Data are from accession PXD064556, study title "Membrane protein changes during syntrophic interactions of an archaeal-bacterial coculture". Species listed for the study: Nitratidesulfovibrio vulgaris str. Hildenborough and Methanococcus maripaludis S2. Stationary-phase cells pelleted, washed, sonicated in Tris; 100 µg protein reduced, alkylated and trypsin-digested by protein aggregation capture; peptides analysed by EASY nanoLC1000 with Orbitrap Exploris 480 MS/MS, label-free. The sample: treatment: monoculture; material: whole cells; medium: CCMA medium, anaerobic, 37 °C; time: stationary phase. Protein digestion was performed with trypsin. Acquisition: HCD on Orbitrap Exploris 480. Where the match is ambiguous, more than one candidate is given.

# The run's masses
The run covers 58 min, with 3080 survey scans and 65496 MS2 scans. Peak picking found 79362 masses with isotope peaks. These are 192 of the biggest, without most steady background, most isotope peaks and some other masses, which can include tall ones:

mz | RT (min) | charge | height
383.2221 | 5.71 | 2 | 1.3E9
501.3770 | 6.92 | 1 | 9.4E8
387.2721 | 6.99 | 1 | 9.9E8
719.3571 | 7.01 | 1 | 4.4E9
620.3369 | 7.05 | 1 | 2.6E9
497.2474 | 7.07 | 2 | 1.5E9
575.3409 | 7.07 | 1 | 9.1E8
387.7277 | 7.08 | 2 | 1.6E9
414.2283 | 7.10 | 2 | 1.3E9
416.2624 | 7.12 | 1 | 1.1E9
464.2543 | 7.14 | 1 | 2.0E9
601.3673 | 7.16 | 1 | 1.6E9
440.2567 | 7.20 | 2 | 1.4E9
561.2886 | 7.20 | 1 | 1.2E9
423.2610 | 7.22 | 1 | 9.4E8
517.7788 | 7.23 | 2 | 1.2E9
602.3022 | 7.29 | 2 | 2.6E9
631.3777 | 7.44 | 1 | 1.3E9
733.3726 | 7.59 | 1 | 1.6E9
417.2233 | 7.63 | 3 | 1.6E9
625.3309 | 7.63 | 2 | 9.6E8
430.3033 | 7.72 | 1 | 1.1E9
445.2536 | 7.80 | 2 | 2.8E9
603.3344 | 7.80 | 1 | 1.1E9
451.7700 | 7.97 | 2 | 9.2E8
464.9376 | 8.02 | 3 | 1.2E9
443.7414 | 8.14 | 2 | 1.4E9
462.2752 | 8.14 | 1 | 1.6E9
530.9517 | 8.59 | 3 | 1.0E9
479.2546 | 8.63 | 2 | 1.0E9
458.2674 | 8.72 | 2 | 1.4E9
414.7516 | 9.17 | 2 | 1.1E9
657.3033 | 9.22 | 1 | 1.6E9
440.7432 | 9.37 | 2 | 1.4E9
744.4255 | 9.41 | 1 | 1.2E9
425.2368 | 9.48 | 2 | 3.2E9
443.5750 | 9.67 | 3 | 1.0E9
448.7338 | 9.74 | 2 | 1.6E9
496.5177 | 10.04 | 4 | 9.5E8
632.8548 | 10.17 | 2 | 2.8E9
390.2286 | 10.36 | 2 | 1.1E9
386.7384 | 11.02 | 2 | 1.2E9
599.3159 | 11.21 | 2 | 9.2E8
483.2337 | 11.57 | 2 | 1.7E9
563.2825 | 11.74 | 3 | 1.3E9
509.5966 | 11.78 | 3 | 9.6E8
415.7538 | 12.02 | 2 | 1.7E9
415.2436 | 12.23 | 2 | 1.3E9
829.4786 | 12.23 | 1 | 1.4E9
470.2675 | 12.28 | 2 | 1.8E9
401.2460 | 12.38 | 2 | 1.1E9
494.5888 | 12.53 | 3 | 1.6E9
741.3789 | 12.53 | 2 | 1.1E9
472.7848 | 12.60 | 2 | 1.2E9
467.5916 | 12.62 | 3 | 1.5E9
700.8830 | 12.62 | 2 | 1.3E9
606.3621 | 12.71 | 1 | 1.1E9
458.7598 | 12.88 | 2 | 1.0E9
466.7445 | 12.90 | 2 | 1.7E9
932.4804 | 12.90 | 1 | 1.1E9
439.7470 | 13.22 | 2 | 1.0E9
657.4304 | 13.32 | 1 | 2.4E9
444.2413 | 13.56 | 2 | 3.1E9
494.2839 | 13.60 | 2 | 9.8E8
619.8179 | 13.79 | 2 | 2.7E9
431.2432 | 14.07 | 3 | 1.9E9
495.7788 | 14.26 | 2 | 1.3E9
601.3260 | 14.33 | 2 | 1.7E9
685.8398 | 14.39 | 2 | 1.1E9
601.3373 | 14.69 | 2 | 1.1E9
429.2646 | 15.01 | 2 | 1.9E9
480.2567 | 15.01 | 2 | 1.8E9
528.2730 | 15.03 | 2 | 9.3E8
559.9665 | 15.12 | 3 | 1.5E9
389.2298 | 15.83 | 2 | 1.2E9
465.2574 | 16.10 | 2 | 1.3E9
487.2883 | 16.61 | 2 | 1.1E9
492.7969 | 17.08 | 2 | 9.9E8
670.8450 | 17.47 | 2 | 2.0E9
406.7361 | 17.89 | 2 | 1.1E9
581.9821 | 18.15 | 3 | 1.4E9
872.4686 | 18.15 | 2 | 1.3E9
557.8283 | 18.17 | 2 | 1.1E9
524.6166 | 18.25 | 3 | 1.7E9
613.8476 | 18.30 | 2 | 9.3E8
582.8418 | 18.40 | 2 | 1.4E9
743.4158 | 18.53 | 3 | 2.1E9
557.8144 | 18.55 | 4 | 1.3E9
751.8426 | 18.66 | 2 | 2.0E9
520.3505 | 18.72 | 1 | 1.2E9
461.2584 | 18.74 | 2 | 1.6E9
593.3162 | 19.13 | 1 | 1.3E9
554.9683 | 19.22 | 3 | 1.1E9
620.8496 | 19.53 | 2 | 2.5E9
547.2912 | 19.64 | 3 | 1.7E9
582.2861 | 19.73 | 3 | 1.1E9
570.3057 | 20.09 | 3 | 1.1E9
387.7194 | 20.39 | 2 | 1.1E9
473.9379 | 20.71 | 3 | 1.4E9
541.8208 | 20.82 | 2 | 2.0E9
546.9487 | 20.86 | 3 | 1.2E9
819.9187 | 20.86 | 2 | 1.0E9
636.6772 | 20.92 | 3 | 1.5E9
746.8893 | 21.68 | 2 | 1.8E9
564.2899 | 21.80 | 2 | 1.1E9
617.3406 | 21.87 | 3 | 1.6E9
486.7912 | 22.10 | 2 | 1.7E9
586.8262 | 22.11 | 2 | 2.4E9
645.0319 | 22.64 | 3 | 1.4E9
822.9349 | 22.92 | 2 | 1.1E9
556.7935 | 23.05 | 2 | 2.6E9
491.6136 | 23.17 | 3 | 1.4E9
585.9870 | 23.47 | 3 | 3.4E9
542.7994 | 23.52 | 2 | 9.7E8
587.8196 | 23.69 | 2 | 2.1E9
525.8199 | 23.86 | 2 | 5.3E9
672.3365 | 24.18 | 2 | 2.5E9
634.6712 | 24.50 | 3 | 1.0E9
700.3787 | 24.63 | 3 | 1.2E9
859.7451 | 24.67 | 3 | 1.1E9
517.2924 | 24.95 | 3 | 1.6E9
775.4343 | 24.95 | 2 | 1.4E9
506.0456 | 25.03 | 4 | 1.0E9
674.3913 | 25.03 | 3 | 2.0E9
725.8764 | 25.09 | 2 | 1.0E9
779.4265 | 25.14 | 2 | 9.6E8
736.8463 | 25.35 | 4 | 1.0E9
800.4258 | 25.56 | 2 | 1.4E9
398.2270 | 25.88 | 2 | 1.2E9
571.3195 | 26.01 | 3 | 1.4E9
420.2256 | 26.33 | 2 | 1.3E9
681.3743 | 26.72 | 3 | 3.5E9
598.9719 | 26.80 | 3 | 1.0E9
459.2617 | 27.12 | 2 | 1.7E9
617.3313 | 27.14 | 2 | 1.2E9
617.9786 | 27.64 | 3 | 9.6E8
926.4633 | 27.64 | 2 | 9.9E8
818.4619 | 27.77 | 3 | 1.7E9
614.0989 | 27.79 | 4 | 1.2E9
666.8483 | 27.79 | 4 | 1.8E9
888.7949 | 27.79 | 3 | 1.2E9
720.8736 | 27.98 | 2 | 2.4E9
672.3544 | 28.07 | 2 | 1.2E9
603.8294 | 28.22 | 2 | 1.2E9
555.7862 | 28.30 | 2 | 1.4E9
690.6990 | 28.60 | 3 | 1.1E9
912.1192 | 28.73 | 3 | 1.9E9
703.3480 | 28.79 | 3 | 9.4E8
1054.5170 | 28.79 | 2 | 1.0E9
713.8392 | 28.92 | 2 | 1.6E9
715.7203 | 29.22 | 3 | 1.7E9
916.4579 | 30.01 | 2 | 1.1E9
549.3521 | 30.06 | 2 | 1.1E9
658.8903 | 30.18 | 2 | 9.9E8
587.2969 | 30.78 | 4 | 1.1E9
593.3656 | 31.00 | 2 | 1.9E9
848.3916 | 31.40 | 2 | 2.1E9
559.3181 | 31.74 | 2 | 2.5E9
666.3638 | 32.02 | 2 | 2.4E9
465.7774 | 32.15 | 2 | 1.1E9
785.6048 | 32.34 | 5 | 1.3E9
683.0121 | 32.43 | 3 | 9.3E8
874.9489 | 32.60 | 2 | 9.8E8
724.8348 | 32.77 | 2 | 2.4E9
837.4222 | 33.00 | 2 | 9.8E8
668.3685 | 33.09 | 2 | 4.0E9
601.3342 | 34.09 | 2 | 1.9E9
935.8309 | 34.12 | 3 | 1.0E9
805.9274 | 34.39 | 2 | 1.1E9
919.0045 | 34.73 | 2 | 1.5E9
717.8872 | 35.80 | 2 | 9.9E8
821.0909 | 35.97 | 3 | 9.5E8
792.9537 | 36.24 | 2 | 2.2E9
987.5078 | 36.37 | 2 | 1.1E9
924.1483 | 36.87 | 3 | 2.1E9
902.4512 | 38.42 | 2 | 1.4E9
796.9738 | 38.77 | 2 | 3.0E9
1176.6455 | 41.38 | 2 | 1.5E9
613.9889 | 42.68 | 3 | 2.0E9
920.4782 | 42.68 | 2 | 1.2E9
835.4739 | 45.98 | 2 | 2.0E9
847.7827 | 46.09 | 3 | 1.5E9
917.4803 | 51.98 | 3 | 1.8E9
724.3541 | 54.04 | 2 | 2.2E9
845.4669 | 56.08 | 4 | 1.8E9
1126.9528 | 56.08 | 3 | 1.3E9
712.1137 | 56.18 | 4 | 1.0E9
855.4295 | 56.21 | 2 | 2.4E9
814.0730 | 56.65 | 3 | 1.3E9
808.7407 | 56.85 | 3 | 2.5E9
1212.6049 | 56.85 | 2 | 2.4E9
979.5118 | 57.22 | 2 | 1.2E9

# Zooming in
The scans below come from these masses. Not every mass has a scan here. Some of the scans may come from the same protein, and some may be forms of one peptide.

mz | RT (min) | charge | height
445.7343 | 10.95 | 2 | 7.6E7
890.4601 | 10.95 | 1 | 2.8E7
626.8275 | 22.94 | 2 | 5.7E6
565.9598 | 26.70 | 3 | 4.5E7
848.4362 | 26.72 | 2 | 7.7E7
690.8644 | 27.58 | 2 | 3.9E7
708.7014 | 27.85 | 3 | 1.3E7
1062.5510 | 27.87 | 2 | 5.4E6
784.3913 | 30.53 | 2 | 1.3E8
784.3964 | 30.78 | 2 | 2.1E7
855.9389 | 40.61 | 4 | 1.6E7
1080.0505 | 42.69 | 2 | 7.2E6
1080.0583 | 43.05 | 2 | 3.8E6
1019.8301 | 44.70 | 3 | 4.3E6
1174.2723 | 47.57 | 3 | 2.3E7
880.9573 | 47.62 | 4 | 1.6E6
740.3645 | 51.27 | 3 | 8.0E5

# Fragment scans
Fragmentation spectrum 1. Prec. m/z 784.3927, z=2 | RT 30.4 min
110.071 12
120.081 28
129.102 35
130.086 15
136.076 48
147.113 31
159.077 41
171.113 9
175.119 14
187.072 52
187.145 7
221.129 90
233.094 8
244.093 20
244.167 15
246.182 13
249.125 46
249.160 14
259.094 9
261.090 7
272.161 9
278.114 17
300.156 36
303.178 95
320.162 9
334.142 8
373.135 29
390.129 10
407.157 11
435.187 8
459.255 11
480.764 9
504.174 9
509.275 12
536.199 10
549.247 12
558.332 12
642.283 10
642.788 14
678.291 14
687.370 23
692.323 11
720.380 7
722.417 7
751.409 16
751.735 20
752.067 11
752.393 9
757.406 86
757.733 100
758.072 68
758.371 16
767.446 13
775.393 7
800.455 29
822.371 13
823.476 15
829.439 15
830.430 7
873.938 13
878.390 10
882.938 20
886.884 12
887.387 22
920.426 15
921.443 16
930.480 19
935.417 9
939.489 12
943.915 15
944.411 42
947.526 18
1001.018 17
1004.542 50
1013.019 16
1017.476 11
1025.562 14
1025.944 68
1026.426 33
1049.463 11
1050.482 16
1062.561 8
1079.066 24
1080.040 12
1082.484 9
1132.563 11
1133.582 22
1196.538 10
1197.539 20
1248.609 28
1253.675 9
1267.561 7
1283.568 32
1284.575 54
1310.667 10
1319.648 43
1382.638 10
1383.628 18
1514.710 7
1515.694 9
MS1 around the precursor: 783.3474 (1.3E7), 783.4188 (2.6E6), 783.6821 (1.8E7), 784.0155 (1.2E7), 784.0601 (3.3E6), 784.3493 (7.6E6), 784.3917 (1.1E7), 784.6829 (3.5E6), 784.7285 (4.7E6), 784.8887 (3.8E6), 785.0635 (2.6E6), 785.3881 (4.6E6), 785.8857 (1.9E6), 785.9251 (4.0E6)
Ion assignments: y1 at 147.113, y2 at 244.167, y4 at 459.255, y5 at 558.332, y6 at 687.370, y7 at 800.455, y8 at 947.526, y9 at 1004.542, y10 at 1133.582, y11 at 1248.609, y12 at 1319.648, b2 at 249.125, b3 at 320.162, b4 at 435.187, y1-18 at 129.102, y1-17 at 130.086, a2 at 221.129, prec-18^2+ at 775.393, int. FAD at 334.142, int. ADEG at 373.135, F immonium at 120.081
Proposed sequence: TFADEGFIEVNTPK (very high)
Likely also present: DAIYNEEMVSFENKEMDQR (3+, m/z 783.35): y1 at 175.119, b2 at 187.072, b3 at 300.156, y2 at 303.178, y4 at 549.247, y5 at 678.291, y7 at 920.426, y9 at 1196.538, y10 at 1283.568, y11 at 1382.638

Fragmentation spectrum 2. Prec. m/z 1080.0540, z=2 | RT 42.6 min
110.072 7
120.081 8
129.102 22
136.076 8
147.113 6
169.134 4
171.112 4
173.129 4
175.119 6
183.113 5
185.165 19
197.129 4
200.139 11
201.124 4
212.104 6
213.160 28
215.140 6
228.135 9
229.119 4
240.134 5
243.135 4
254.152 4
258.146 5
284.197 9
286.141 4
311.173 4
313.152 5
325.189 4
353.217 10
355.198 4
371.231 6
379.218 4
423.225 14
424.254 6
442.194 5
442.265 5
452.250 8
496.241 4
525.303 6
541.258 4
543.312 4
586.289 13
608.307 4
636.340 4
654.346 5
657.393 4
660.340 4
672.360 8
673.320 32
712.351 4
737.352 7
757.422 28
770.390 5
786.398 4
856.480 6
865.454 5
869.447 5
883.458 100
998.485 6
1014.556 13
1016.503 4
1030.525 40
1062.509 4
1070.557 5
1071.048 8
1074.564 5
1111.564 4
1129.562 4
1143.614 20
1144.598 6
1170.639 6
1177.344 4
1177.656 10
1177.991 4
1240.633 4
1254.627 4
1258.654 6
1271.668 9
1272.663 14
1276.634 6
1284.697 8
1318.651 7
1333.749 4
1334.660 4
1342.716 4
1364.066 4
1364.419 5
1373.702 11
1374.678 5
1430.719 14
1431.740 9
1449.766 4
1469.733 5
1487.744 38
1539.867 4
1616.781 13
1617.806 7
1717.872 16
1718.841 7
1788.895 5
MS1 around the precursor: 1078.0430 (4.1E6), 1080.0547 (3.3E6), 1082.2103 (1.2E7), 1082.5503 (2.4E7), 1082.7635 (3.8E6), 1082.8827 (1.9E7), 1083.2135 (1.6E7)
Ion assignments: y1 at 147.113, y3 at 423.225, y4 at 586.289, y5 at 673.320, y7 at 883.458, y8 at 1030.525, y9 at 1143.614, y10 at 1272.663, y12 at 1430.719, y13 at 1487.744, y14 at 1616.781, y16 at 1788.895, b2 at 213.160, b3 at 284.197, b4 at 371.231, b5 at 442.265, b6 at 543.312, b7 at 672.360, b9 at 786.398, b11 at 1016.503, b12 at 1129.562, b13 at 1276.634, b14 at 1373.702, y1-18 at 129.102, y2-18 at 258.146, y7-18 at 865.454, y10-18 at 1254.627, y13-18 at 1469.733, b4-18 at 353.217, b5-18 at 424.254, b6-18 at 525.303, b7-18 at 654.346, b10-18 at 869.447, b11-18 at 998.485, b12-18 at 1111.564, b13-18 at 1258.654, b17-18 at 1718.841, a2 at 185.165, prec-18^2+ at 1071.048, int. VA at 171.112, int. IS-28 at 173.129, int. IS-18 at 183.113, int. IS at 201.124, int. EL-28 at 215.140, int. EL at 243.135, int. PISYF at 608.307, int. PISYFE at 737.352, F immonium at 120.081, Y immonium at 136.076
Proposed sequence: LVASATEGGTELFPISYFEK (very high)

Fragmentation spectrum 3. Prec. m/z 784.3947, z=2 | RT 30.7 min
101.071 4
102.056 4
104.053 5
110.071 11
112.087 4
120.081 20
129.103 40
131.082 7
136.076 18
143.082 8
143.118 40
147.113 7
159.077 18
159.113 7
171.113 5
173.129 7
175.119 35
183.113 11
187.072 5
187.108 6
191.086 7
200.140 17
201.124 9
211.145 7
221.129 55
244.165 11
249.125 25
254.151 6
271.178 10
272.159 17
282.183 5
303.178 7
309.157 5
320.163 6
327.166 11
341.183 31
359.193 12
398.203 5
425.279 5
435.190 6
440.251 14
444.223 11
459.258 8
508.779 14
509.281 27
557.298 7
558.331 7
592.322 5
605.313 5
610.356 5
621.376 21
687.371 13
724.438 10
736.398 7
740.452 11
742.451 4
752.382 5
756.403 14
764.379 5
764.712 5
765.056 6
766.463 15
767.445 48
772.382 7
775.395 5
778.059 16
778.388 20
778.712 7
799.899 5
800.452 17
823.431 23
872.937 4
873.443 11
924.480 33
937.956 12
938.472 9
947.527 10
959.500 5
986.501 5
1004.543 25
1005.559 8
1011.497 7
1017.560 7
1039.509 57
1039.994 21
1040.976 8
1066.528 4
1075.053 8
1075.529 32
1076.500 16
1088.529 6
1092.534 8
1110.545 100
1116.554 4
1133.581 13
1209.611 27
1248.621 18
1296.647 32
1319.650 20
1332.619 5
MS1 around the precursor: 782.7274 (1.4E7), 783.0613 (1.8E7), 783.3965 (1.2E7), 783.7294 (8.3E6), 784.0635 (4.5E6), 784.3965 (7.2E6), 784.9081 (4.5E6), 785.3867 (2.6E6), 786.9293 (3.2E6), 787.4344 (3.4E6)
The same precursor as scan 1 and at about the same time. Shared peaks include scan 1's y5, y6, y7, y8, y9, y10, y11 and y12.
Ion assignments: y1 at 147.113, y2 at 244.165, y4 at 459.258, y5 at 558.331, y6 at 687.371, y7 at 800.452, y8 at 947.527, y9 at 1004.543, y10 at 1133.581, y11 at 1248.621, y12 at 1319.650, b2 at 249.125, b3 at 320.163, b4 at 435.190, y1-18 at 129.103, y10-17 at 1116.554, a2 at 221.129, prec-18^2+ at 775.395, E immonium at 102.056, F immonium at 120.081
Proposed sequence: TFADEGFIEVNTPK (high)

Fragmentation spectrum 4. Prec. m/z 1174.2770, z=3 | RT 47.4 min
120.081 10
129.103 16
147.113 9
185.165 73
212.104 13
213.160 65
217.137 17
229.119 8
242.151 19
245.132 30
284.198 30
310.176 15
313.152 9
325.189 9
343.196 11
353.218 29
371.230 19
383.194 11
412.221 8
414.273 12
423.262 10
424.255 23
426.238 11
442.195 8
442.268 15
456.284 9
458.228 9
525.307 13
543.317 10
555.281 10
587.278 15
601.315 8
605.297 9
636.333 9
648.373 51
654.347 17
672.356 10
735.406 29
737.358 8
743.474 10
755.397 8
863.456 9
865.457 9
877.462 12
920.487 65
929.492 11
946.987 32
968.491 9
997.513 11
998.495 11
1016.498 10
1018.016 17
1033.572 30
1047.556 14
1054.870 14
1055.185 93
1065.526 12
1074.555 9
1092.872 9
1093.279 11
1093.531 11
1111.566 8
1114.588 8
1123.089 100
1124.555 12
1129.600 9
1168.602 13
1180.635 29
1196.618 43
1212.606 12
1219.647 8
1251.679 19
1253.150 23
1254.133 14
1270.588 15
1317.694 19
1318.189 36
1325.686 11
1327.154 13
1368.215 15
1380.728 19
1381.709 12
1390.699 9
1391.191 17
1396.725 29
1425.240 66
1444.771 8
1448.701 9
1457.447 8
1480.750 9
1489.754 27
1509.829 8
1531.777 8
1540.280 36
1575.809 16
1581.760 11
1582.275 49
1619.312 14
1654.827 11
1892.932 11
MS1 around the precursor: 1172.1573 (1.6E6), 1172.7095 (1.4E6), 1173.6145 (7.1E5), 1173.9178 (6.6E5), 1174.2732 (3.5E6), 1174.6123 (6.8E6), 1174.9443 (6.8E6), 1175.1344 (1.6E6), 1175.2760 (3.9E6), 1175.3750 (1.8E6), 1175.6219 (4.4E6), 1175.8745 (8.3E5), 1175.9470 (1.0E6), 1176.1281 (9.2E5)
Against scan 2, the neutral mass is about 1361.72 Da heavier. The peaks in common include that scan's b2, b3, b4, b5, b6, b7, b11 and y1.
Ion assignments: y1 at 147.113, y2 at 310.176, y3 at 423.262, y5 at 648.373, y6 at 735.406, y7 at 863.456, y8 at 920.487, y9 at 1033.572, y10 at 1180.635, y11 at 1251.679, y12 at 1380.728, y17^2+ at 1018.016, y18^2+ at 1074.555, y19^2+ at 1123.089, y20^2+ at 1196.618, y21^2+ at 1253.150, y22^2+ at 1317.694, y23^2+ at 1368.215, y24^2+ at 1396.725, y25^2+ at 1425.240, y26^2+ at 1489.754, y27^2+ at 1540.280, y28^2+ at 1575.809, y29^2+ at 1619.312, y30^2+ at 1654.827, b2 at 213.160, b3 at 284.198, b4 at 371.230, b5 at 442.268, b6 at 543.317, b7 at 672.356, b11 at 1016.498, y1-18 at 129.103, y19-17^2+ at 1114.588, y26-18^2+ at 1480.750, y27-17^2+ at 1531.777, b4-18 at 353.218, b5-18 at 424.255, b6-18 at 525.307, b7-18 at 654.347, b11-18 at 998.495, b12-18 at 1111.566, a2 at 185.165, a5 at 414.273, prec-17^3+ at 1168.602, int. QL at 242.151, int. QSP at 313.152, int. SPQL at 426.238, int. EKEA at 458.228, int. PISYFE at 737.358, F immonium at 120.081, y22^2+ iso1 at 1318.189
Proposed sequence: LVASATEGGTELFPISYFEKEAFLGQSPQLYK (very high)

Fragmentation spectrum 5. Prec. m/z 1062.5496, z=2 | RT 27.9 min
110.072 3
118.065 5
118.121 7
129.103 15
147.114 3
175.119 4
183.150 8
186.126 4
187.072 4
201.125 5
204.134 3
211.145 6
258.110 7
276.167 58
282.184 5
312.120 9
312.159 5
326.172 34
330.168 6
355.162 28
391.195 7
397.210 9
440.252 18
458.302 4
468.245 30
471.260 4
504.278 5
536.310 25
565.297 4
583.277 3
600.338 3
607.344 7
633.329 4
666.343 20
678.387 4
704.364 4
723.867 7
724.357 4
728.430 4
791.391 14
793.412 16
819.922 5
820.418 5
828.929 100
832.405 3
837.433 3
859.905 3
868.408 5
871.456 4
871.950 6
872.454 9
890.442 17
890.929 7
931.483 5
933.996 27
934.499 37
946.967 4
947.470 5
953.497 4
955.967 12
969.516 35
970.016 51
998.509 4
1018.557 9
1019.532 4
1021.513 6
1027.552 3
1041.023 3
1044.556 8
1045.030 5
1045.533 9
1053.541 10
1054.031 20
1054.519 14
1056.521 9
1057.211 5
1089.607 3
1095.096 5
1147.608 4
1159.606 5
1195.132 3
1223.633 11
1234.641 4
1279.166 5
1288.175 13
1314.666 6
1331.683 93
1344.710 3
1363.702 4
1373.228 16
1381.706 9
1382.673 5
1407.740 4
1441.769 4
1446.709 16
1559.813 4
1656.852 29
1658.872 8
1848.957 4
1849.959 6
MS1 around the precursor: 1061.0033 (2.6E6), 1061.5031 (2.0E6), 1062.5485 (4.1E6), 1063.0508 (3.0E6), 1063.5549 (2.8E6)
Ion assignments: y1 at 175.119, y2 at 276.167, y3 at 391.195, y4 at 504.278, y5 at 633.329, y6 at 704.364, y7 at 791.391, y9 at 1018.557, y10 at 1147.608, y12 at 1331.683, y12^2+ at 666.343, y13 at 1446.709, y13^2+ at 723.867, y14 at 1559.813, y15 at 1656.852, y15^2+ at 828.929, y17^2+ at 933.996, y18^2+ at 969.516, b2 at 187.072, b3 at 258.110, b4 at 355.162, b5 at 468.245, b6 at 565.297, b7 at 678.387, b8 at 793.412, b12 at 1234.641, b18 at 1848.957, y12-17 at 1314.666, y15-18^2+ at 819.922, y15-17^2+ at 820.418, y17-17 at 1849.959, b9-18 at 872.454, a5 at 440.252, prec-18^2+ at 1053.541, prec-17^2+ at 1054.031, int. PL-28 at 183.150, int. PL at 211.145, int. APL at 282.184, int. IDT-18 at 312.159, int. PLD at 326.172, int. IDT at 330.168, int. DAPL at 397.210, int. PLPLD at 536.310, y17^2+ iso1 at 934.499, y18^2+ iso1 at 970.016
Proposed sequence: ADAPLPLDPSEKVSAEIDTR (very high)

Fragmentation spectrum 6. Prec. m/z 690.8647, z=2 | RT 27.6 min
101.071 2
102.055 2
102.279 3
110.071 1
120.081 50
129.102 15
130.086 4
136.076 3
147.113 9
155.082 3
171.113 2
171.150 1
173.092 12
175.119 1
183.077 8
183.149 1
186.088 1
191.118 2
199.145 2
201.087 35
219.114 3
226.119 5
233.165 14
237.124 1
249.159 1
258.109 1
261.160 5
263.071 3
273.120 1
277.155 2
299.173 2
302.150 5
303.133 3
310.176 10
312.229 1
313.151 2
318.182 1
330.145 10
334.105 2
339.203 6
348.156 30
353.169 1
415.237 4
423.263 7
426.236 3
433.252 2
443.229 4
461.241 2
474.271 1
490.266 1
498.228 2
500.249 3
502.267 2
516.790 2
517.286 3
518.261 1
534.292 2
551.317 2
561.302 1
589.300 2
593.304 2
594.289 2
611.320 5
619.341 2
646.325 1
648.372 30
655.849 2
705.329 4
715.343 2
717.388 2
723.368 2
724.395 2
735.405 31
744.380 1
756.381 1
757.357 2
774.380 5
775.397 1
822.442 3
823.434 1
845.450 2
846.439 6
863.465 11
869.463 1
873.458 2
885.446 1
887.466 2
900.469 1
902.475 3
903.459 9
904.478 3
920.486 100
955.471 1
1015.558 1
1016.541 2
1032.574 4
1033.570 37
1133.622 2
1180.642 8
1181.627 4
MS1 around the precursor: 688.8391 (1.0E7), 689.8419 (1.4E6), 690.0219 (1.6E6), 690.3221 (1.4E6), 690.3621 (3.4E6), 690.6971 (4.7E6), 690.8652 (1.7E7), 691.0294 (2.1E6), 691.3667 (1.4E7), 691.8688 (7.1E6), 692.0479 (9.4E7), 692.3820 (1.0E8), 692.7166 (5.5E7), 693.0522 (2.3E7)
Against scan 4, this peptide measures about 2140.09 Da lighter. The peaks in common include that scan's y2, y3, y5, y6, y7, y8, y9 and y10.
Ion assignments: y1 at 147.113, y2 at 310.176, y3 at 423.263, y4 at 551.317, y5 at 648.372, y6 at 735.405, y7 at 863.465, y8 at 920.486, y9 at 1033.570, y9^2+ at 517.286, y10 at 1180.642, b2 at 201.087, b3 at 348.156, b4 at 461.241, b5 at 518.261, b6 at 646.325, y1-18 at 129.102, y1-17 at 130.086, y4-17 at 534.292, y6-18 at 717.388, y7-18 at 845.450, y7-17 at 846.439, y8-18 at 902.475, y8-17 at 903.459, y9-18 at 1015.558, y9-17 at 1016.541, b2-18 at 183.077, b3-18 at 330.145, b4-18 at 443.229, b5-18 at 500.249, b7-18 at 715.343, a1 at 102.055, a2 at 173.092, a5 at 490.266, int. LG at 171.113, int. GQ at 186.088, int. AF-28 at 191.118, int. AF at 219.114, int. PQ at 226.119, int. FL-28 at 233.165, int. LY-28 at 249.159, int. FL at 261.160, int. GQS at 273.120, int. LY at 277.155, int. LGQ at 299.173, int. QSP at 313.151, int. FLG at 318.182, int. PQL at 339.203, int. SPQL at 426.236, int. PQLY at 502.267, Q immonium at 101.071, F immonium at 120.081, Y immonium at 136.076
Proposed sequence: EAFLGQSPQLYK (very high)
Likely also present: M[+15.9949]DAFDVIKTPIVSEKTMK (3+, m/z 690.36): b2 at 263.071, b3 at 334.105, y6 at 723.368, y7 at 822.442, y9 at 1032.574, y10 at 1133.622

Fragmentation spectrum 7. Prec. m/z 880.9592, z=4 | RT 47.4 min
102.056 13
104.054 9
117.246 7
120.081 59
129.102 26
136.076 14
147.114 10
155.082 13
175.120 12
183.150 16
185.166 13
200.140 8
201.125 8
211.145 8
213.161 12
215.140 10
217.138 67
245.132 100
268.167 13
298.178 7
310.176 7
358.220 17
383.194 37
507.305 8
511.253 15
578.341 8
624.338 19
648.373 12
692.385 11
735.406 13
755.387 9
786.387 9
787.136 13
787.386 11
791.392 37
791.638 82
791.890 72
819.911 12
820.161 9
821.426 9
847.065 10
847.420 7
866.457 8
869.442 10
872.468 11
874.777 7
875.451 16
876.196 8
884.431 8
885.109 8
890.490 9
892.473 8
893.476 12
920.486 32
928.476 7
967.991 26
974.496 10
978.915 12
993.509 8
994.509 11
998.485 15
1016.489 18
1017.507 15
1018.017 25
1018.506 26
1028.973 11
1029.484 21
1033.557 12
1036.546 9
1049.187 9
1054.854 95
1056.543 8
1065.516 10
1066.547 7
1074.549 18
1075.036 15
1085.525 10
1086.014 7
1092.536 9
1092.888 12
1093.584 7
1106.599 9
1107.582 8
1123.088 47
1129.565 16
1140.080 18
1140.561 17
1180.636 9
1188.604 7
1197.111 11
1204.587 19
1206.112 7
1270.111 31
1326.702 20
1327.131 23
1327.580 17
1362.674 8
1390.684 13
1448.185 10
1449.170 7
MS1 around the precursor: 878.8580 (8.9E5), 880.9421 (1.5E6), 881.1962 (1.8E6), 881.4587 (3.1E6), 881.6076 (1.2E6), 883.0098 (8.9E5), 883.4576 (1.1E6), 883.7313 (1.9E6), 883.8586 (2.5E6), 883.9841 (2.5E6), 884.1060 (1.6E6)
Same neutral mass as scan 4, in a different charge state and at about the same time. Recurring here: that scan's y5, y6, y8, y9, y10, y17^2+, y18^2+ and y19^2+.
Ion assignments: y1 at 147.114, y2 at 310.176, y5 at 648.373, y6 at 735.406, y8 at 920.486, y9 at 1033.557, y10 at 1180.636, y16^2+ at 974.496, y17^2+ at 1018.017, y18^2+ at 1074.549, y19^2+ at 1123.088, y26^3+ at 993.509, b2 at 213.161, b9 at 786.387, b11 at 1016.489, b12 at 1129.565, y1-18 at 129.102, b10-18 at 869.442, b11-18 at 998.485, a2 at 185.166, int. PIS at 298.178, int. ISYF at 511.253, E immonium at 102.056, F immonium at 120.081, Y immonium at 136.076
Proposed sequence: LVASATEGGTELFPISYFEKEAFLGQSPQLYK (very high)
Likely also present: MLIPGLDGAIMEMNVGEERELDLTAENAFGKR (4+, m/z 880.69): y1 at 175.120, b2 at 245.132, y4 at 507.305, y5 at 578.341, y6 at 692.385, y7 at 821.426, y10 at 1106.599

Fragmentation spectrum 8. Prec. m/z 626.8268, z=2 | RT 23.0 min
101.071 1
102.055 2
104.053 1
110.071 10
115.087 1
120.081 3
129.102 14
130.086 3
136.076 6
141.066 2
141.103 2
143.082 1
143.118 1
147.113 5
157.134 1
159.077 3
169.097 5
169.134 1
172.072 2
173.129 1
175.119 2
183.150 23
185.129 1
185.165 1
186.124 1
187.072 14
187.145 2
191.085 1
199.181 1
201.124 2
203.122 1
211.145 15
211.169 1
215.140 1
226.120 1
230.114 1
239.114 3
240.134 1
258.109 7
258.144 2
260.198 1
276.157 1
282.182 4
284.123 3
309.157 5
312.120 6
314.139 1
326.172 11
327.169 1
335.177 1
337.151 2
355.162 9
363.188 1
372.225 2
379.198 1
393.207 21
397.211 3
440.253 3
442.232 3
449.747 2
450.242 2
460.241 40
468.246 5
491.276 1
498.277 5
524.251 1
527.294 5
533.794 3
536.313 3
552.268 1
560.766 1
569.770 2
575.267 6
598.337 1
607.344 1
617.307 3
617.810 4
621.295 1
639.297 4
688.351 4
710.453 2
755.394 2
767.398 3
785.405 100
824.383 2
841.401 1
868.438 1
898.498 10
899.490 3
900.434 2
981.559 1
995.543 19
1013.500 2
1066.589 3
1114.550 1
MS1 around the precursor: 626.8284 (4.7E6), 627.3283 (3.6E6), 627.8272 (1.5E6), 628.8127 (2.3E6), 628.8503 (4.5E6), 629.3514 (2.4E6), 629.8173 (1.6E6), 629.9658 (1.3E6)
Compared with scan 5, this peptide measures about 871.45 Da lighter. The peaks in common include scan 5's b2, b3, b4 and b5. Shifted by that mass: scan 5's y9 to 147.113 (y1 here), y10 to 276.157 (y2 here), y12 to 460.241 (y4 here), y13 to 575.267 (y5 here), y15 to 785.405 (y7 here).
Ion assignments: y1 at 147.113, y2 at 276.157, y3 at 363.188, y4 at 460.241, y5 at 575.267, y6 at 688.351, y7 at 785.405, y7^2+ at 393.207, y8 at 898.498, y8^2+ at 449.747, y9 at 995.543, y9^2+ at 498.277, y10 at 1066.589, y10^2+ at 533.794, b2 at 187.072, b3 at 258.109, b4 at 355.162, b5 at 468.246, y1-18 at 129.102, y1-17 at 130.086, y2-18 at 258.144, y4-18 at 442.232, y7-18 at 767.398, b4-18 at 337.151, a2 at 159.077, a3 at 230.114, a4 at 327.169, a5 at 440.253, int. AP-28 at 141.103, int. AP at 169.097, int. PL-28 at 183.150, int. PL at 211.145, int. APL at 282.182, int. DAP at 284.123, int. PLD at 326.172, int. DAPL at 397.211, int. PLDPSE at 639.297, E immonium at 102.055
Proposed sequence: ADAPLPLDPSEK (very high)

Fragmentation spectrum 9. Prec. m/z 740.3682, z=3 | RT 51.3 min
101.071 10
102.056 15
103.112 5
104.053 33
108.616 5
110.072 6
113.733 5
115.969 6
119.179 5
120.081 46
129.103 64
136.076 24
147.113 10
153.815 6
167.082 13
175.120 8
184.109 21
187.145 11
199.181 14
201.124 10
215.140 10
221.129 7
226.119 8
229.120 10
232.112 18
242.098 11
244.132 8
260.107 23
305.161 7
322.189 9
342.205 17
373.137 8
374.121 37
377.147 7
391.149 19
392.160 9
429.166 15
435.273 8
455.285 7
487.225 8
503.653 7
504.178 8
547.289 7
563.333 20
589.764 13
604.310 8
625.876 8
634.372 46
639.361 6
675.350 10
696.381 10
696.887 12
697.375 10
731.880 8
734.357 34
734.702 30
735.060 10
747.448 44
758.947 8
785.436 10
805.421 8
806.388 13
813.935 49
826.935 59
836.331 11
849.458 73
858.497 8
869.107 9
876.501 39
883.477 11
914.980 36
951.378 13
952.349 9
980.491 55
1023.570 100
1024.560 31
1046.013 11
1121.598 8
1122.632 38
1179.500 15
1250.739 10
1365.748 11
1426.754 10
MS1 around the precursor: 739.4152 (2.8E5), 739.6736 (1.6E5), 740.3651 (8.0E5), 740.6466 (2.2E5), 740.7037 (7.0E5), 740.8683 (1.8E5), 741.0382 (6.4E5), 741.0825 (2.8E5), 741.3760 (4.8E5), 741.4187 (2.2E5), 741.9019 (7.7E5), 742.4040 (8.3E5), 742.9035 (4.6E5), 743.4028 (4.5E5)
Ion assignments: y1 at 175.120, y2 at 322.189, y3 at 435.273, y4 at 563.333, y5 at 634.372, y6 at 747.448, y7 at 876.501, y8 at 1023.570, y9 at 1122.632, y10 at 1250.739, y10^2+ at 625.876, y11 at 1365.748, y13^2+ at 785.436, y14^2+ at 813.935, y15^2+ at 849.458, y16^2+ at 914.980, y17^2+ at 980.491, y18^2+ at 1046.013, b2 at 260.107, b3 at 391.149, y2-17 at 305.161, y7-18 at 858.497, y14-17^2+ at 805.421, b2-18 at 242.098, b3-18 at 373.137, b3-17 at 374.121, b4-18 at 504.178, b8-18 at 836.331, b9-17 at 952.349, b11-17 at 1179.500, b11-18^2+ at 589.764, a1 at 101.071, a2 at 232.112, prec-18^3+ at 734.357, prec-17^3+ at 734.702, int. DK at 244.132, int. GGFD at 377.147, E immonium at 102.056, M immonium at 104.053, F immonium at 120.081
Proposed sequence: QMMMAGGFDKVFEIAQIFR (very high)

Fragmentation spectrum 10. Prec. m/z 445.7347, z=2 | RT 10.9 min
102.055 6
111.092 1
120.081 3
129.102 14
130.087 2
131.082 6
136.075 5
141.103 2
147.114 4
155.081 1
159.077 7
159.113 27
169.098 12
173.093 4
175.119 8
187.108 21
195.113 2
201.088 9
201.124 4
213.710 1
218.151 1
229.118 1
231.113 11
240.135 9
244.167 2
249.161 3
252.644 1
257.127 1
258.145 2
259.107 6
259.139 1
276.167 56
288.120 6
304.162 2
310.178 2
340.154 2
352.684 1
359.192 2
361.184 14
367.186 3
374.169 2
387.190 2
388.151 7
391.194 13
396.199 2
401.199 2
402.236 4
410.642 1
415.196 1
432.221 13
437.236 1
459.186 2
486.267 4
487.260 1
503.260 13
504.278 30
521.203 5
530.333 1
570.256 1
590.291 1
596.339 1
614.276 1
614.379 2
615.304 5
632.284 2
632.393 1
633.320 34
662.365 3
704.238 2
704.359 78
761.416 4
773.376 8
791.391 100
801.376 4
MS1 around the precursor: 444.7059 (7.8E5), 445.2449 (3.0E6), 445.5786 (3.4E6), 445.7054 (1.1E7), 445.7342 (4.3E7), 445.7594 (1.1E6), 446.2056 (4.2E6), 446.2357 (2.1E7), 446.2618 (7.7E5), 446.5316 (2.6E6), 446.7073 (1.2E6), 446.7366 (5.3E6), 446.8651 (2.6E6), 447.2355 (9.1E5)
Relative to scan 5, the neutral mass is about 1233.63 Da lighter. The peaks in common include scan 5's y1, y2, y3, y4, y5, y6 and y7.
Ion assignments: y1 at 175.119, y2 at 276.167, y3 at 391.194, y4 at 504.278, y4^2+ at 252.644, y5 at 633.320, y6 at 704.359, y6^2+ at 352.684, y7 at 791.391, y7^2+ at 396.199, b2 at 187.108, b3 at 258.145, b4 at 387.190, b6 at 615.304, y2-17 at 259.139, y3-17 at 374.169, y4-18 at 486.267, y7-18 at 773.376, b2-18 at 169.098, b3-18 at 240.135, a2 at 159.113, a4 at 359.192, int. SA-28 at 131.082, int. SA at 159.077, int. AE-28 at 173.093, int. AE at 201.088, int. ID-28 at 201.124, int. ID at 229.118, int. SAE at 288.120, E immonium at 102.055
Proposed sequence: VSAEIDTR (very high)

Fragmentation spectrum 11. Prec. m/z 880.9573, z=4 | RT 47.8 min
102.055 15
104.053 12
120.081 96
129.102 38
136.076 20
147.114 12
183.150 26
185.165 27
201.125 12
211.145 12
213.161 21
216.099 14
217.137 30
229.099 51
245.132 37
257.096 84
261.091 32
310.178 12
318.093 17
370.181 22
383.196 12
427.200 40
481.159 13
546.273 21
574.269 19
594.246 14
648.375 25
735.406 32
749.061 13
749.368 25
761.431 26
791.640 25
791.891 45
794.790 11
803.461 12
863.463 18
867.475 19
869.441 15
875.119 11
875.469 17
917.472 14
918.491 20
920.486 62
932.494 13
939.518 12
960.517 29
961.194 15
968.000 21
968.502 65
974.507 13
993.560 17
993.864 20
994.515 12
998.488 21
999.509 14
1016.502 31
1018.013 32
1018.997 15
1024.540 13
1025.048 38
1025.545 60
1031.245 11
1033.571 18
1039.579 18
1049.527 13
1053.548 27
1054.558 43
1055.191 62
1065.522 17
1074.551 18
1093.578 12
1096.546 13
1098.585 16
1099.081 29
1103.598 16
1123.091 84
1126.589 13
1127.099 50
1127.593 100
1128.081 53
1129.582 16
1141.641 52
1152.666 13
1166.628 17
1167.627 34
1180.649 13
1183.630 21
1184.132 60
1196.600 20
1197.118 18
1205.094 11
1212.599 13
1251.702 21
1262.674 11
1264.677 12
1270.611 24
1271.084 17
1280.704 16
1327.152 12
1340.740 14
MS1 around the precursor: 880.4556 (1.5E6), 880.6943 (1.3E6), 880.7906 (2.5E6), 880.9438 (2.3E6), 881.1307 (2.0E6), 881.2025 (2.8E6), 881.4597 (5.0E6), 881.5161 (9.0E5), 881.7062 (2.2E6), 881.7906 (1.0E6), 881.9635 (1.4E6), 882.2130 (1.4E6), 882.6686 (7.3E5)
The same precursor as scan 7 and at about the same time. The peaks in common include that scan's y6, y8, y9, y10, y16^2+, y17^2+, y18^2+ and y19^2+.
Ion assignments: y1 at 147.114, y2 at 310.178, y5 at 648.375, y6 at 735.406, y7 at 863.463, y8 at 920.486, y9 at 1033.571, y10 at 1180.649, y16^2+ at 974.507, y17^2+ at 1018.013, y18^2+ at 1074.551, y19^2+ at 1123.091, y19^3+ at 749.061, b2 at 213.161, b11 at 1016.502, b12 at 1129.582, y1-18 at 129.102, b10-18 at 869.441, b11-18 at 998.488, a2 at 185.165, int. GGT at 216.099, E immonium at 102.055, F immonium at 120.081, Y immonium at 136.076
Proposed sequence: LVASATEGGTELFPISYFEKEAFLGQSPQLYK (high)

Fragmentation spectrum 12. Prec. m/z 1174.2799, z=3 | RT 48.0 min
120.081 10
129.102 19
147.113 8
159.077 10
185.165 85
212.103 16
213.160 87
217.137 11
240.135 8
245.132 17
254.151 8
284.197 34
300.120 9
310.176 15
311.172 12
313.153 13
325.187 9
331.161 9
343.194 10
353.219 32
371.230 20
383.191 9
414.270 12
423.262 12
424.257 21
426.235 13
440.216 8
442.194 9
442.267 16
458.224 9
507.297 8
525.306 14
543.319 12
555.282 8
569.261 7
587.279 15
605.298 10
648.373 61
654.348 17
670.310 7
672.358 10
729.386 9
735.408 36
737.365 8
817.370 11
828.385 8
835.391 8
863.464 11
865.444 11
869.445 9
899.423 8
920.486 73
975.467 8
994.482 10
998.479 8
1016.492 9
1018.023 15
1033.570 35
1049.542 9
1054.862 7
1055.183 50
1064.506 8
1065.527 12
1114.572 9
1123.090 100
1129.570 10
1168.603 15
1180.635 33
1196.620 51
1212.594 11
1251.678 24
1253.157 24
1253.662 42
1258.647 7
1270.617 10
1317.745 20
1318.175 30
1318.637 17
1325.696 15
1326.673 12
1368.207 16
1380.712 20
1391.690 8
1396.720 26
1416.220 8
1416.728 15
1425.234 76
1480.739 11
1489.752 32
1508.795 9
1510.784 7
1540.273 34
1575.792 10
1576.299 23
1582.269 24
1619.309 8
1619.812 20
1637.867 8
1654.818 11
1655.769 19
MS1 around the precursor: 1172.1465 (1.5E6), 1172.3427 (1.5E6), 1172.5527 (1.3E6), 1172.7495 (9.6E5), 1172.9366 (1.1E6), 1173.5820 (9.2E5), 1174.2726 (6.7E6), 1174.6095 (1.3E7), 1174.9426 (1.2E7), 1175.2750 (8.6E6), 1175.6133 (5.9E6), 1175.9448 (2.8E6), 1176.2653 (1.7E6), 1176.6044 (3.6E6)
Same precursor as scan 4. Recurring here: that scan's y23^2+, y24^2+, y25^2+, y26^2+, y27^2+, y28^2+, y29^2+ and y30^2+.
Ion assignments: y1 at 147.113, y2 at 310.176, y3 at 423.262, y5 at 648.373, y6 at 735.408, y7 at 863.464, y8 at 920.486, y9 at 1033.570, y10 at 1180.635, y11 at 1251.678, y12 at 1380.712, y14 at 1637.867, y17^2+ at 1018.023, y19^2+ at 1123.090, y20^2+ at 1196.620, y21^2+ at 1253.157, y23^2+ at 1368.207, y24^2+ at 1396.720, y25^2+ at 1425.234, y26^2+ at 1489.752, y27^2+ at 1540.273, y28^2+ at 1575.792, y29^2+ at 1619.309, y30^2+ at 1654.818, b2 at 213.160, b3 at 284.197, b4 at 371.230, b5 at 442.267, b6 at 543.319, b7 at 672.358, b8 at 729.386, b11 at 1016.492, b12 at 1129.570, y1-18 at 129.102, y19-17^2+ at 1114.572, y25-18^2+ at 1416.220, y25-17^2+ at 1416.728, y26-18^2+ at 1480.739, b4-18 at 353.219, b5-18 at 424.257, b6-18 at 525.306, b7-18 at 654.348, b10-18 at 869.445, b11-18 at 998.479, b13-18 at 1258.647, a2 at 185.165, a5 at 414.270, prec-17^3+ at 1168.603, int. AS at 159.077, int. QSP at 313.153, int. ASAT at 331.161, int. SPQL at 426.235, int. EKEA at 458.224, F immonium at 120.081, y21^2+ iso1 at 1253.662, y28^2+ iso1 at 1576.299, y29^2+ iso1 at 1619.812
Proposed sequence: LVASATEGGTELFPISYFEKEAFLGQSPQLYK (high)

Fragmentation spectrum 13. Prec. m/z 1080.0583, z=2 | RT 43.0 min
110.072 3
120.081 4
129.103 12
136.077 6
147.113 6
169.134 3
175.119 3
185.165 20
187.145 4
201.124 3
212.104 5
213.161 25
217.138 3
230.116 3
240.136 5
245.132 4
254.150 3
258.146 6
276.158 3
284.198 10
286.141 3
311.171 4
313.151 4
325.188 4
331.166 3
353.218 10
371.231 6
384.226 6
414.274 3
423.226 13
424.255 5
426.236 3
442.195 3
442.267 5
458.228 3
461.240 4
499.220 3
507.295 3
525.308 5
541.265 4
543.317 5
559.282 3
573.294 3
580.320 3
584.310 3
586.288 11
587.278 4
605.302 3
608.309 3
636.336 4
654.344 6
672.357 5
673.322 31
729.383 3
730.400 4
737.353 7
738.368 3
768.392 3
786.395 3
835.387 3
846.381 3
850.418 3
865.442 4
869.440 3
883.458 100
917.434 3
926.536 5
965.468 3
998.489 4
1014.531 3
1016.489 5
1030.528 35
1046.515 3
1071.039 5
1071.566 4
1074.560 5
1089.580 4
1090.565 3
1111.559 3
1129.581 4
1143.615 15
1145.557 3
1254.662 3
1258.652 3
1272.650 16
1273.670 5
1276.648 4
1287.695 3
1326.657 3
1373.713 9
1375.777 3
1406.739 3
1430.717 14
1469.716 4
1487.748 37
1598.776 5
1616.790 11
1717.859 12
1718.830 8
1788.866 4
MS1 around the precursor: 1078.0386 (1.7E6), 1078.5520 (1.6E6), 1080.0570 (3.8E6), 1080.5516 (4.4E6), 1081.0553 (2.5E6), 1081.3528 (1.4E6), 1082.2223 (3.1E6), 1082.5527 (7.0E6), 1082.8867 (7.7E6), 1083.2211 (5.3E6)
The same precursor as scan 2 and at about the same time. Shared peaks include that scan's y7, y8, y9, y10, y12, y13, y14 and y16.
Ion assignments: y1 at 147.113, y2 at 276.158, y3 at 423.226, y4 at 586.288, y5 at 673.322, y7 at 883.458, y8 at 1030.528, y9 at 1143.615, y10 at 1272.650, y12 at 1430.717, y13 at 1487.748, y14 at 1616.790, y16 at 1788.866, b2 at 213.161, b3 at 284.198, b4 at 371.231, b5 at 442.267, b6 at 543.317, b7 at 672.357, b8 at 729.383, b9 at 786.395, b11 at 1016.489, b12 at 1129.581, b13 at 1276.648, b14 at 1373.713, y1-18 at 129.103, y2-18 at 258.146, y7-18 at 865.442, y14-18 at 1598.776, y15-18^2+ at 850.418, y18-17^2+ at 965.468, b4-18 at 353.218, b5-18 at 424.255, b6-18 at 525.308, b7-18 at 654.344, b9-18 at 768.392, b10-18 at 869.440, b11-18 at 998.489, b12-18 at 1111.559, a2 at 185.165, a5 at 414.274, prec-18^2+ at 1071.039, int. IS at 201.124, int. ASA-18 at 212.104, int. ASA at 230.116, int. PISY at 461.240, int. PISYF at 608.309, int. PISYFE at 737.353, F immonium at 120.081, Y immonium at 136.077
Proposed sequence: LVASATEGGTELFPISYFEK (very high)

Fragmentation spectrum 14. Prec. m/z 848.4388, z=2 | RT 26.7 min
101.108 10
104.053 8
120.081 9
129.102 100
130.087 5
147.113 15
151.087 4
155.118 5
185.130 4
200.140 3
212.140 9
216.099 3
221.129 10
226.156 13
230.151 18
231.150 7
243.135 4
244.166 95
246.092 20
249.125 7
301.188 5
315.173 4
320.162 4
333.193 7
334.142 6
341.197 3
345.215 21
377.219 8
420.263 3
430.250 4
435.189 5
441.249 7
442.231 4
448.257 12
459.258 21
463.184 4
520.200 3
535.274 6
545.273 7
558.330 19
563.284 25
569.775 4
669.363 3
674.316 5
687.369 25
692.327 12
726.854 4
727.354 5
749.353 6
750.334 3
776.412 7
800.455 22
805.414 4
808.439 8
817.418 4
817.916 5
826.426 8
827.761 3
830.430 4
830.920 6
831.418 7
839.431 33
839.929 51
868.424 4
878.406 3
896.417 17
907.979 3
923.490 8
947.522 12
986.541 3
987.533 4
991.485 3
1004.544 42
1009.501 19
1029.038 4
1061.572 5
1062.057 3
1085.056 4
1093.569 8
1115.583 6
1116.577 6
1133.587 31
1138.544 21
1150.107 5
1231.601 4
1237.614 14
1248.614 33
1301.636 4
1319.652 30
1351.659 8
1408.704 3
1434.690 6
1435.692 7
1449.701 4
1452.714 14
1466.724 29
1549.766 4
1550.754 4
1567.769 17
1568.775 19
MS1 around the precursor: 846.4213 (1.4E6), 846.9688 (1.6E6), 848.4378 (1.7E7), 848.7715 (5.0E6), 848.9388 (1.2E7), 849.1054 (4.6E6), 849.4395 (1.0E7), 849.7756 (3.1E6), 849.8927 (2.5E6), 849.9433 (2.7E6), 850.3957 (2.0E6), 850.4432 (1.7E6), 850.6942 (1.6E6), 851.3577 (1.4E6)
Compared with scan 3, this peptide measures about 128.09 Da heavier. Recurring here: that scan's y5, y6, y7, y8, y9, y10, y11 and y12. Moved by the same mass: scan 3's b2 to 377.219 (b3 here), b3 to 448.257 (b4 here), b4 to 563.284 (b5 here).
Ion assignments: y1 at 147.113, y2 at 244.166, y3 at 345.215, y4 at 459.258, y5 at 558.330, y6 at 687.369, y7 at 800.455, y8 at 947.522, y9 at 1004.544, y10 at 1133.587, y11 at 1248.614, y12 at 1319.652, y13 at 1466.724, y14 at 1567.769, b2 at 230.151, b3 at 377.219, b4 at 448.257, b5 at 563.284, b6 at 692.327, b7 at 749.353, b8 at 896.417, b9 at 1009.501, b10 at 1138.544, b10^2+ at 569.775, b11 at 1237.614, b12 at 1351.659, b13 at 1452.714, b13^2+ at 726.854, b14 at 1549.766, y1-18 at 129.102, y1-17 at 130.087, y2-18 at 226.156, y4-18 at 441.249, y4-17 at 442.231, y6-18 at 669.363, y9-18 at 986.541, y10-18 at 1115.583, y12-18 at 1301.636, y13-17 at 1449.701, y14-17 at 1550.754, b2-18 at 212.140, b4-18 at 430.250, b5-18 at 545.273, b6-18 at 674.316, b8-18 at 878.406, b9-18 at 991.485, b13-18 at 1434.690, a1 at 101.108, a4 at 420.263, a8 at 868.424, prec-18^2+ at 839.431, prec-17^2+ at 839.929, int. NT at 216.099, int. TF-28 at 221.129, int. IE at 243.135, int. TF at 249.125, int. TFA at 320.162, int. FAD at 334.142, int. TFAD at 435.189, int. FADE at 463.184, F immonium at 120.081, b13^2+ iso1 at 727.354, y10-18 iso1 at 1116.577, b13-18 iso1 at 1435.692, y14 iso1 at 1568.775
Proposed sequence: KTFADEGFIEVNTPK (very high)

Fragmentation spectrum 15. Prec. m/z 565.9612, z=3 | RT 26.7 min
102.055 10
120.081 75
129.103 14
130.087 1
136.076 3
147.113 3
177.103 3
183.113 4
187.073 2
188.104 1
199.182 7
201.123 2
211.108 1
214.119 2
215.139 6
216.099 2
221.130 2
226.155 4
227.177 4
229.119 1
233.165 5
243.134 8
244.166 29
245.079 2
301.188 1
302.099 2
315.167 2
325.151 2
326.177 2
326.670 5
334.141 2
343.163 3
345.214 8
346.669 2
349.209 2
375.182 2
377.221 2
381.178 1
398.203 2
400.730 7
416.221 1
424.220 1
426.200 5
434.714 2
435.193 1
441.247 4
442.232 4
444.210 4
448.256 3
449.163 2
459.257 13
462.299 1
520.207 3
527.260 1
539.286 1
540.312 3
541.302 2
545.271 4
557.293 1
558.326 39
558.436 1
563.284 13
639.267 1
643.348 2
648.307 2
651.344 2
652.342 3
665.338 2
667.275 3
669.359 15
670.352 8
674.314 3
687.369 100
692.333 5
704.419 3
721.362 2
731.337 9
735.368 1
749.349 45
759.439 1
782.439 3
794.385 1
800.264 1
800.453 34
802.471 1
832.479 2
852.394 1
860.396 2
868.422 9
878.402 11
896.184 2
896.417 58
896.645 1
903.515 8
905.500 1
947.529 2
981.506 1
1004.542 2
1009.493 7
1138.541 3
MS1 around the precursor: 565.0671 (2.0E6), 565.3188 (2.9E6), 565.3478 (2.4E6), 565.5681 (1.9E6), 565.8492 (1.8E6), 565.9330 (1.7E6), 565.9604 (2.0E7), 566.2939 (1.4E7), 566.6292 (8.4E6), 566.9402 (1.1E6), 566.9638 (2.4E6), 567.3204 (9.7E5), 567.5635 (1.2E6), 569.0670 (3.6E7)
Same neutral mass as scan 14, at another charge and at about the same time. Recurring here: that scan's y2, y3, y4, y5, y6, y7, y8 and y9.
Ion assignments: y1 at 147.113, y2 at 244.166, y3 at 345.214, y4 at 459.257, y5 at 558.326, y6 at 687.369, y7 at 800.453, y7^2+ at 400.730, y8 at 947.529, y9 at 1004.542, b3 at 377.221, b4 at 448.256, b5 at 563.284, b6 at 692.333, b6^2+ at 346.669, b7 at 749.349, b7^2+ at 375.182, b8 at 896.417, b9 at 1009.493, b10 at 1138.541, y1-18 at 129.103, y1-17 at 130.087, y2-18 at 226.155, y4-18 at 441.247, y4-17 at 442.232, y4-18^2+ at 221.130, y5-18 at 540.312, y5-17 at 541.302, y6-18 at 669.359, y7-18 at 782.439, b5-18 at 545.271, b6-18 at 674.314, b7-18 at 731.337, b8-18 at 878.402, a8 at 868.422, a9 at 981.506, int. AD at 187.073, int. NT-28 at 188.104, int. EV-28 at 201.123, int. EV-18 at 211.108, int. VN at 214.119, int. IE-28 at 215.139, int. NT at 216.099, int. EV at 229.119, int. IE at 243.134, int. DE at 245.079, int. DEG at 302.099, int. VNT at 315.167, int. EVN-18 at 325.151, int. FAD at 334.141, int. EVN at 343.163, int. EVNT at 444.210, E immonium at 102.055, F immonium at 120.081
Proposed sequence: KTFADEGFIEVNTPK (very high)

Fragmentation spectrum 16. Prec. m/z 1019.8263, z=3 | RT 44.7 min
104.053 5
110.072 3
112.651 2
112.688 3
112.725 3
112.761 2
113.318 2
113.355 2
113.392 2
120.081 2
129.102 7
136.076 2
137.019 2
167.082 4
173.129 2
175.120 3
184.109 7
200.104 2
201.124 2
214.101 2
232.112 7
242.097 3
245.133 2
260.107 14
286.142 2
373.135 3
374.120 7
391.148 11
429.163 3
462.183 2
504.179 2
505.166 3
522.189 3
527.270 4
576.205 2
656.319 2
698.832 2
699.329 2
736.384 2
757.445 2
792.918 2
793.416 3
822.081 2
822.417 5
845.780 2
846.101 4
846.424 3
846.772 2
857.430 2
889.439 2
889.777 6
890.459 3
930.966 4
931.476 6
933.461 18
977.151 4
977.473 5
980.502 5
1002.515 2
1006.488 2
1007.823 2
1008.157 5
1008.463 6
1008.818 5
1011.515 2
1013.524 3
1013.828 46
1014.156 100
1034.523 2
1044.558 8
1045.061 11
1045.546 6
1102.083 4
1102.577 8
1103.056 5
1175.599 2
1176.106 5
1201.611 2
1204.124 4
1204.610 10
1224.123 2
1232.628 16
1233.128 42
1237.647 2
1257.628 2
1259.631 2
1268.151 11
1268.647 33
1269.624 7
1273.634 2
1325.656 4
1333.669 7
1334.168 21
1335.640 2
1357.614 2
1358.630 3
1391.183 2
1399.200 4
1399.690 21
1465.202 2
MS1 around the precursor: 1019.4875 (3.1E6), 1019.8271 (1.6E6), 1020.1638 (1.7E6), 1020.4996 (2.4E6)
Ion assignments: y1 at 175.120, y4 at 527.270, y5 at 656.319, y12^2+ at 736.384, y13^2+ at 792.918, y14^2+ at 857.430, y15^2+ at 930.966, y16^2+ at 980.502, y17^2+ at 1044.558, y18^2+ at 1102.083, y19^2+ at 1175.599, y20^2+ at 1204.124, y21^2+ at 1232.628, y22^2+ at 1268.151, y23^2+ at 1333.669, y24^2+ at 1399.200, b2 at 260.107, b3 at 391.148, b4 at 522.189, y21-17^2+ at 1224.123, y22-17^2+ at 1259.631, b2-18 at 242.097, b3-18 at 373.135, b3-17 at 374.120, b4-18 at 504.179, b4-17 at 505.166, b5-17 at 576.205, a2 at 232.112, prec-17^3+ at 1013.828, M immonium at 104.053, H immonium at 110.072, F immonium at 120.081, y13^2+ iso1 at 793.416, y15^2+ iso1 at 931.476, prec-17^3+ iso1 at 1014.156, y17^2+ iso1 at 1045.061, y18^2+ iso1 at 1102.577, y19^2+ iso1 at 1176.106, y21^2+ iso1 at 1233.128, y22^2+ iso1 at 1268.647, y23^2+ iso1 at 1334.168
Proposed sequence: QMMMAGGFDKVFEIAQIFRAEEHNTR via the M+1 peak (very high)

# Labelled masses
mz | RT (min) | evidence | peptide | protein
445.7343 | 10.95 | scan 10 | VSAEIDTR | aspS
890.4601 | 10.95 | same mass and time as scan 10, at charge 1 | VSAEIDTR | aspS
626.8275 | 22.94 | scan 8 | ADAPLPLDPSEK | aspS
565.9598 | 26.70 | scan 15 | KTFADEGFIEVNTPK | aspS
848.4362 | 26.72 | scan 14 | KTFADEGFIEVNTPK | aspS
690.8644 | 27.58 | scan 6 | EAFLGQSPQLYK | aspS
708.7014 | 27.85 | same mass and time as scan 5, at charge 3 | ADAPLPLDPSEKVSAEIDTR | aspS
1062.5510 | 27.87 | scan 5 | ADAPLPLDPSEKVSAEIDTR | aspS
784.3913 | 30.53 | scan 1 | TFADEGFIEVNTPK | aspS
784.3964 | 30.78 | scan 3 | TFADEGFIEVNTPK | aspS
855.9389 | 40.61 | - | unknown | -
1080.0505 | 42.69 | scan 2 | LVASATEGGTELFPISYFEK | aspS
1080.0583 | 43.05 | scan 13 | LVASATEGGTELFPISYFEK | aspS
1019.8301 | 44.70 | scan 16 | QMMMAGGFDKVFEIAQIFRAEEHNTR via the M+1 peak | aspS
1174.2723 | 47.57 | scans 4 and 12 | LVASATEGGTELFPISYFEKEAFLGQSPQLYK | aspS
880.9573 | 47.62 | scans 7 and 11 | LVASATEGGTELFPISYFEKEAFLGQSPQLYK | aspS
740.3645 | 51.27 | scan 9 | QMMMAGGFDKVFEIAQIFR | aspS

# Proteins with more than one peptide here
- Scans 1, 2, 3, 4, 5, 6, 7, 8, 9, 10, 11, 12, 13, 14, 15 and 16: 10 peptides of Aspartate--tRNA(Asp/Asn) ligase (aspS, Q6LWU0). These scans cover residues 107-126 and 155-227 of its 438 residues.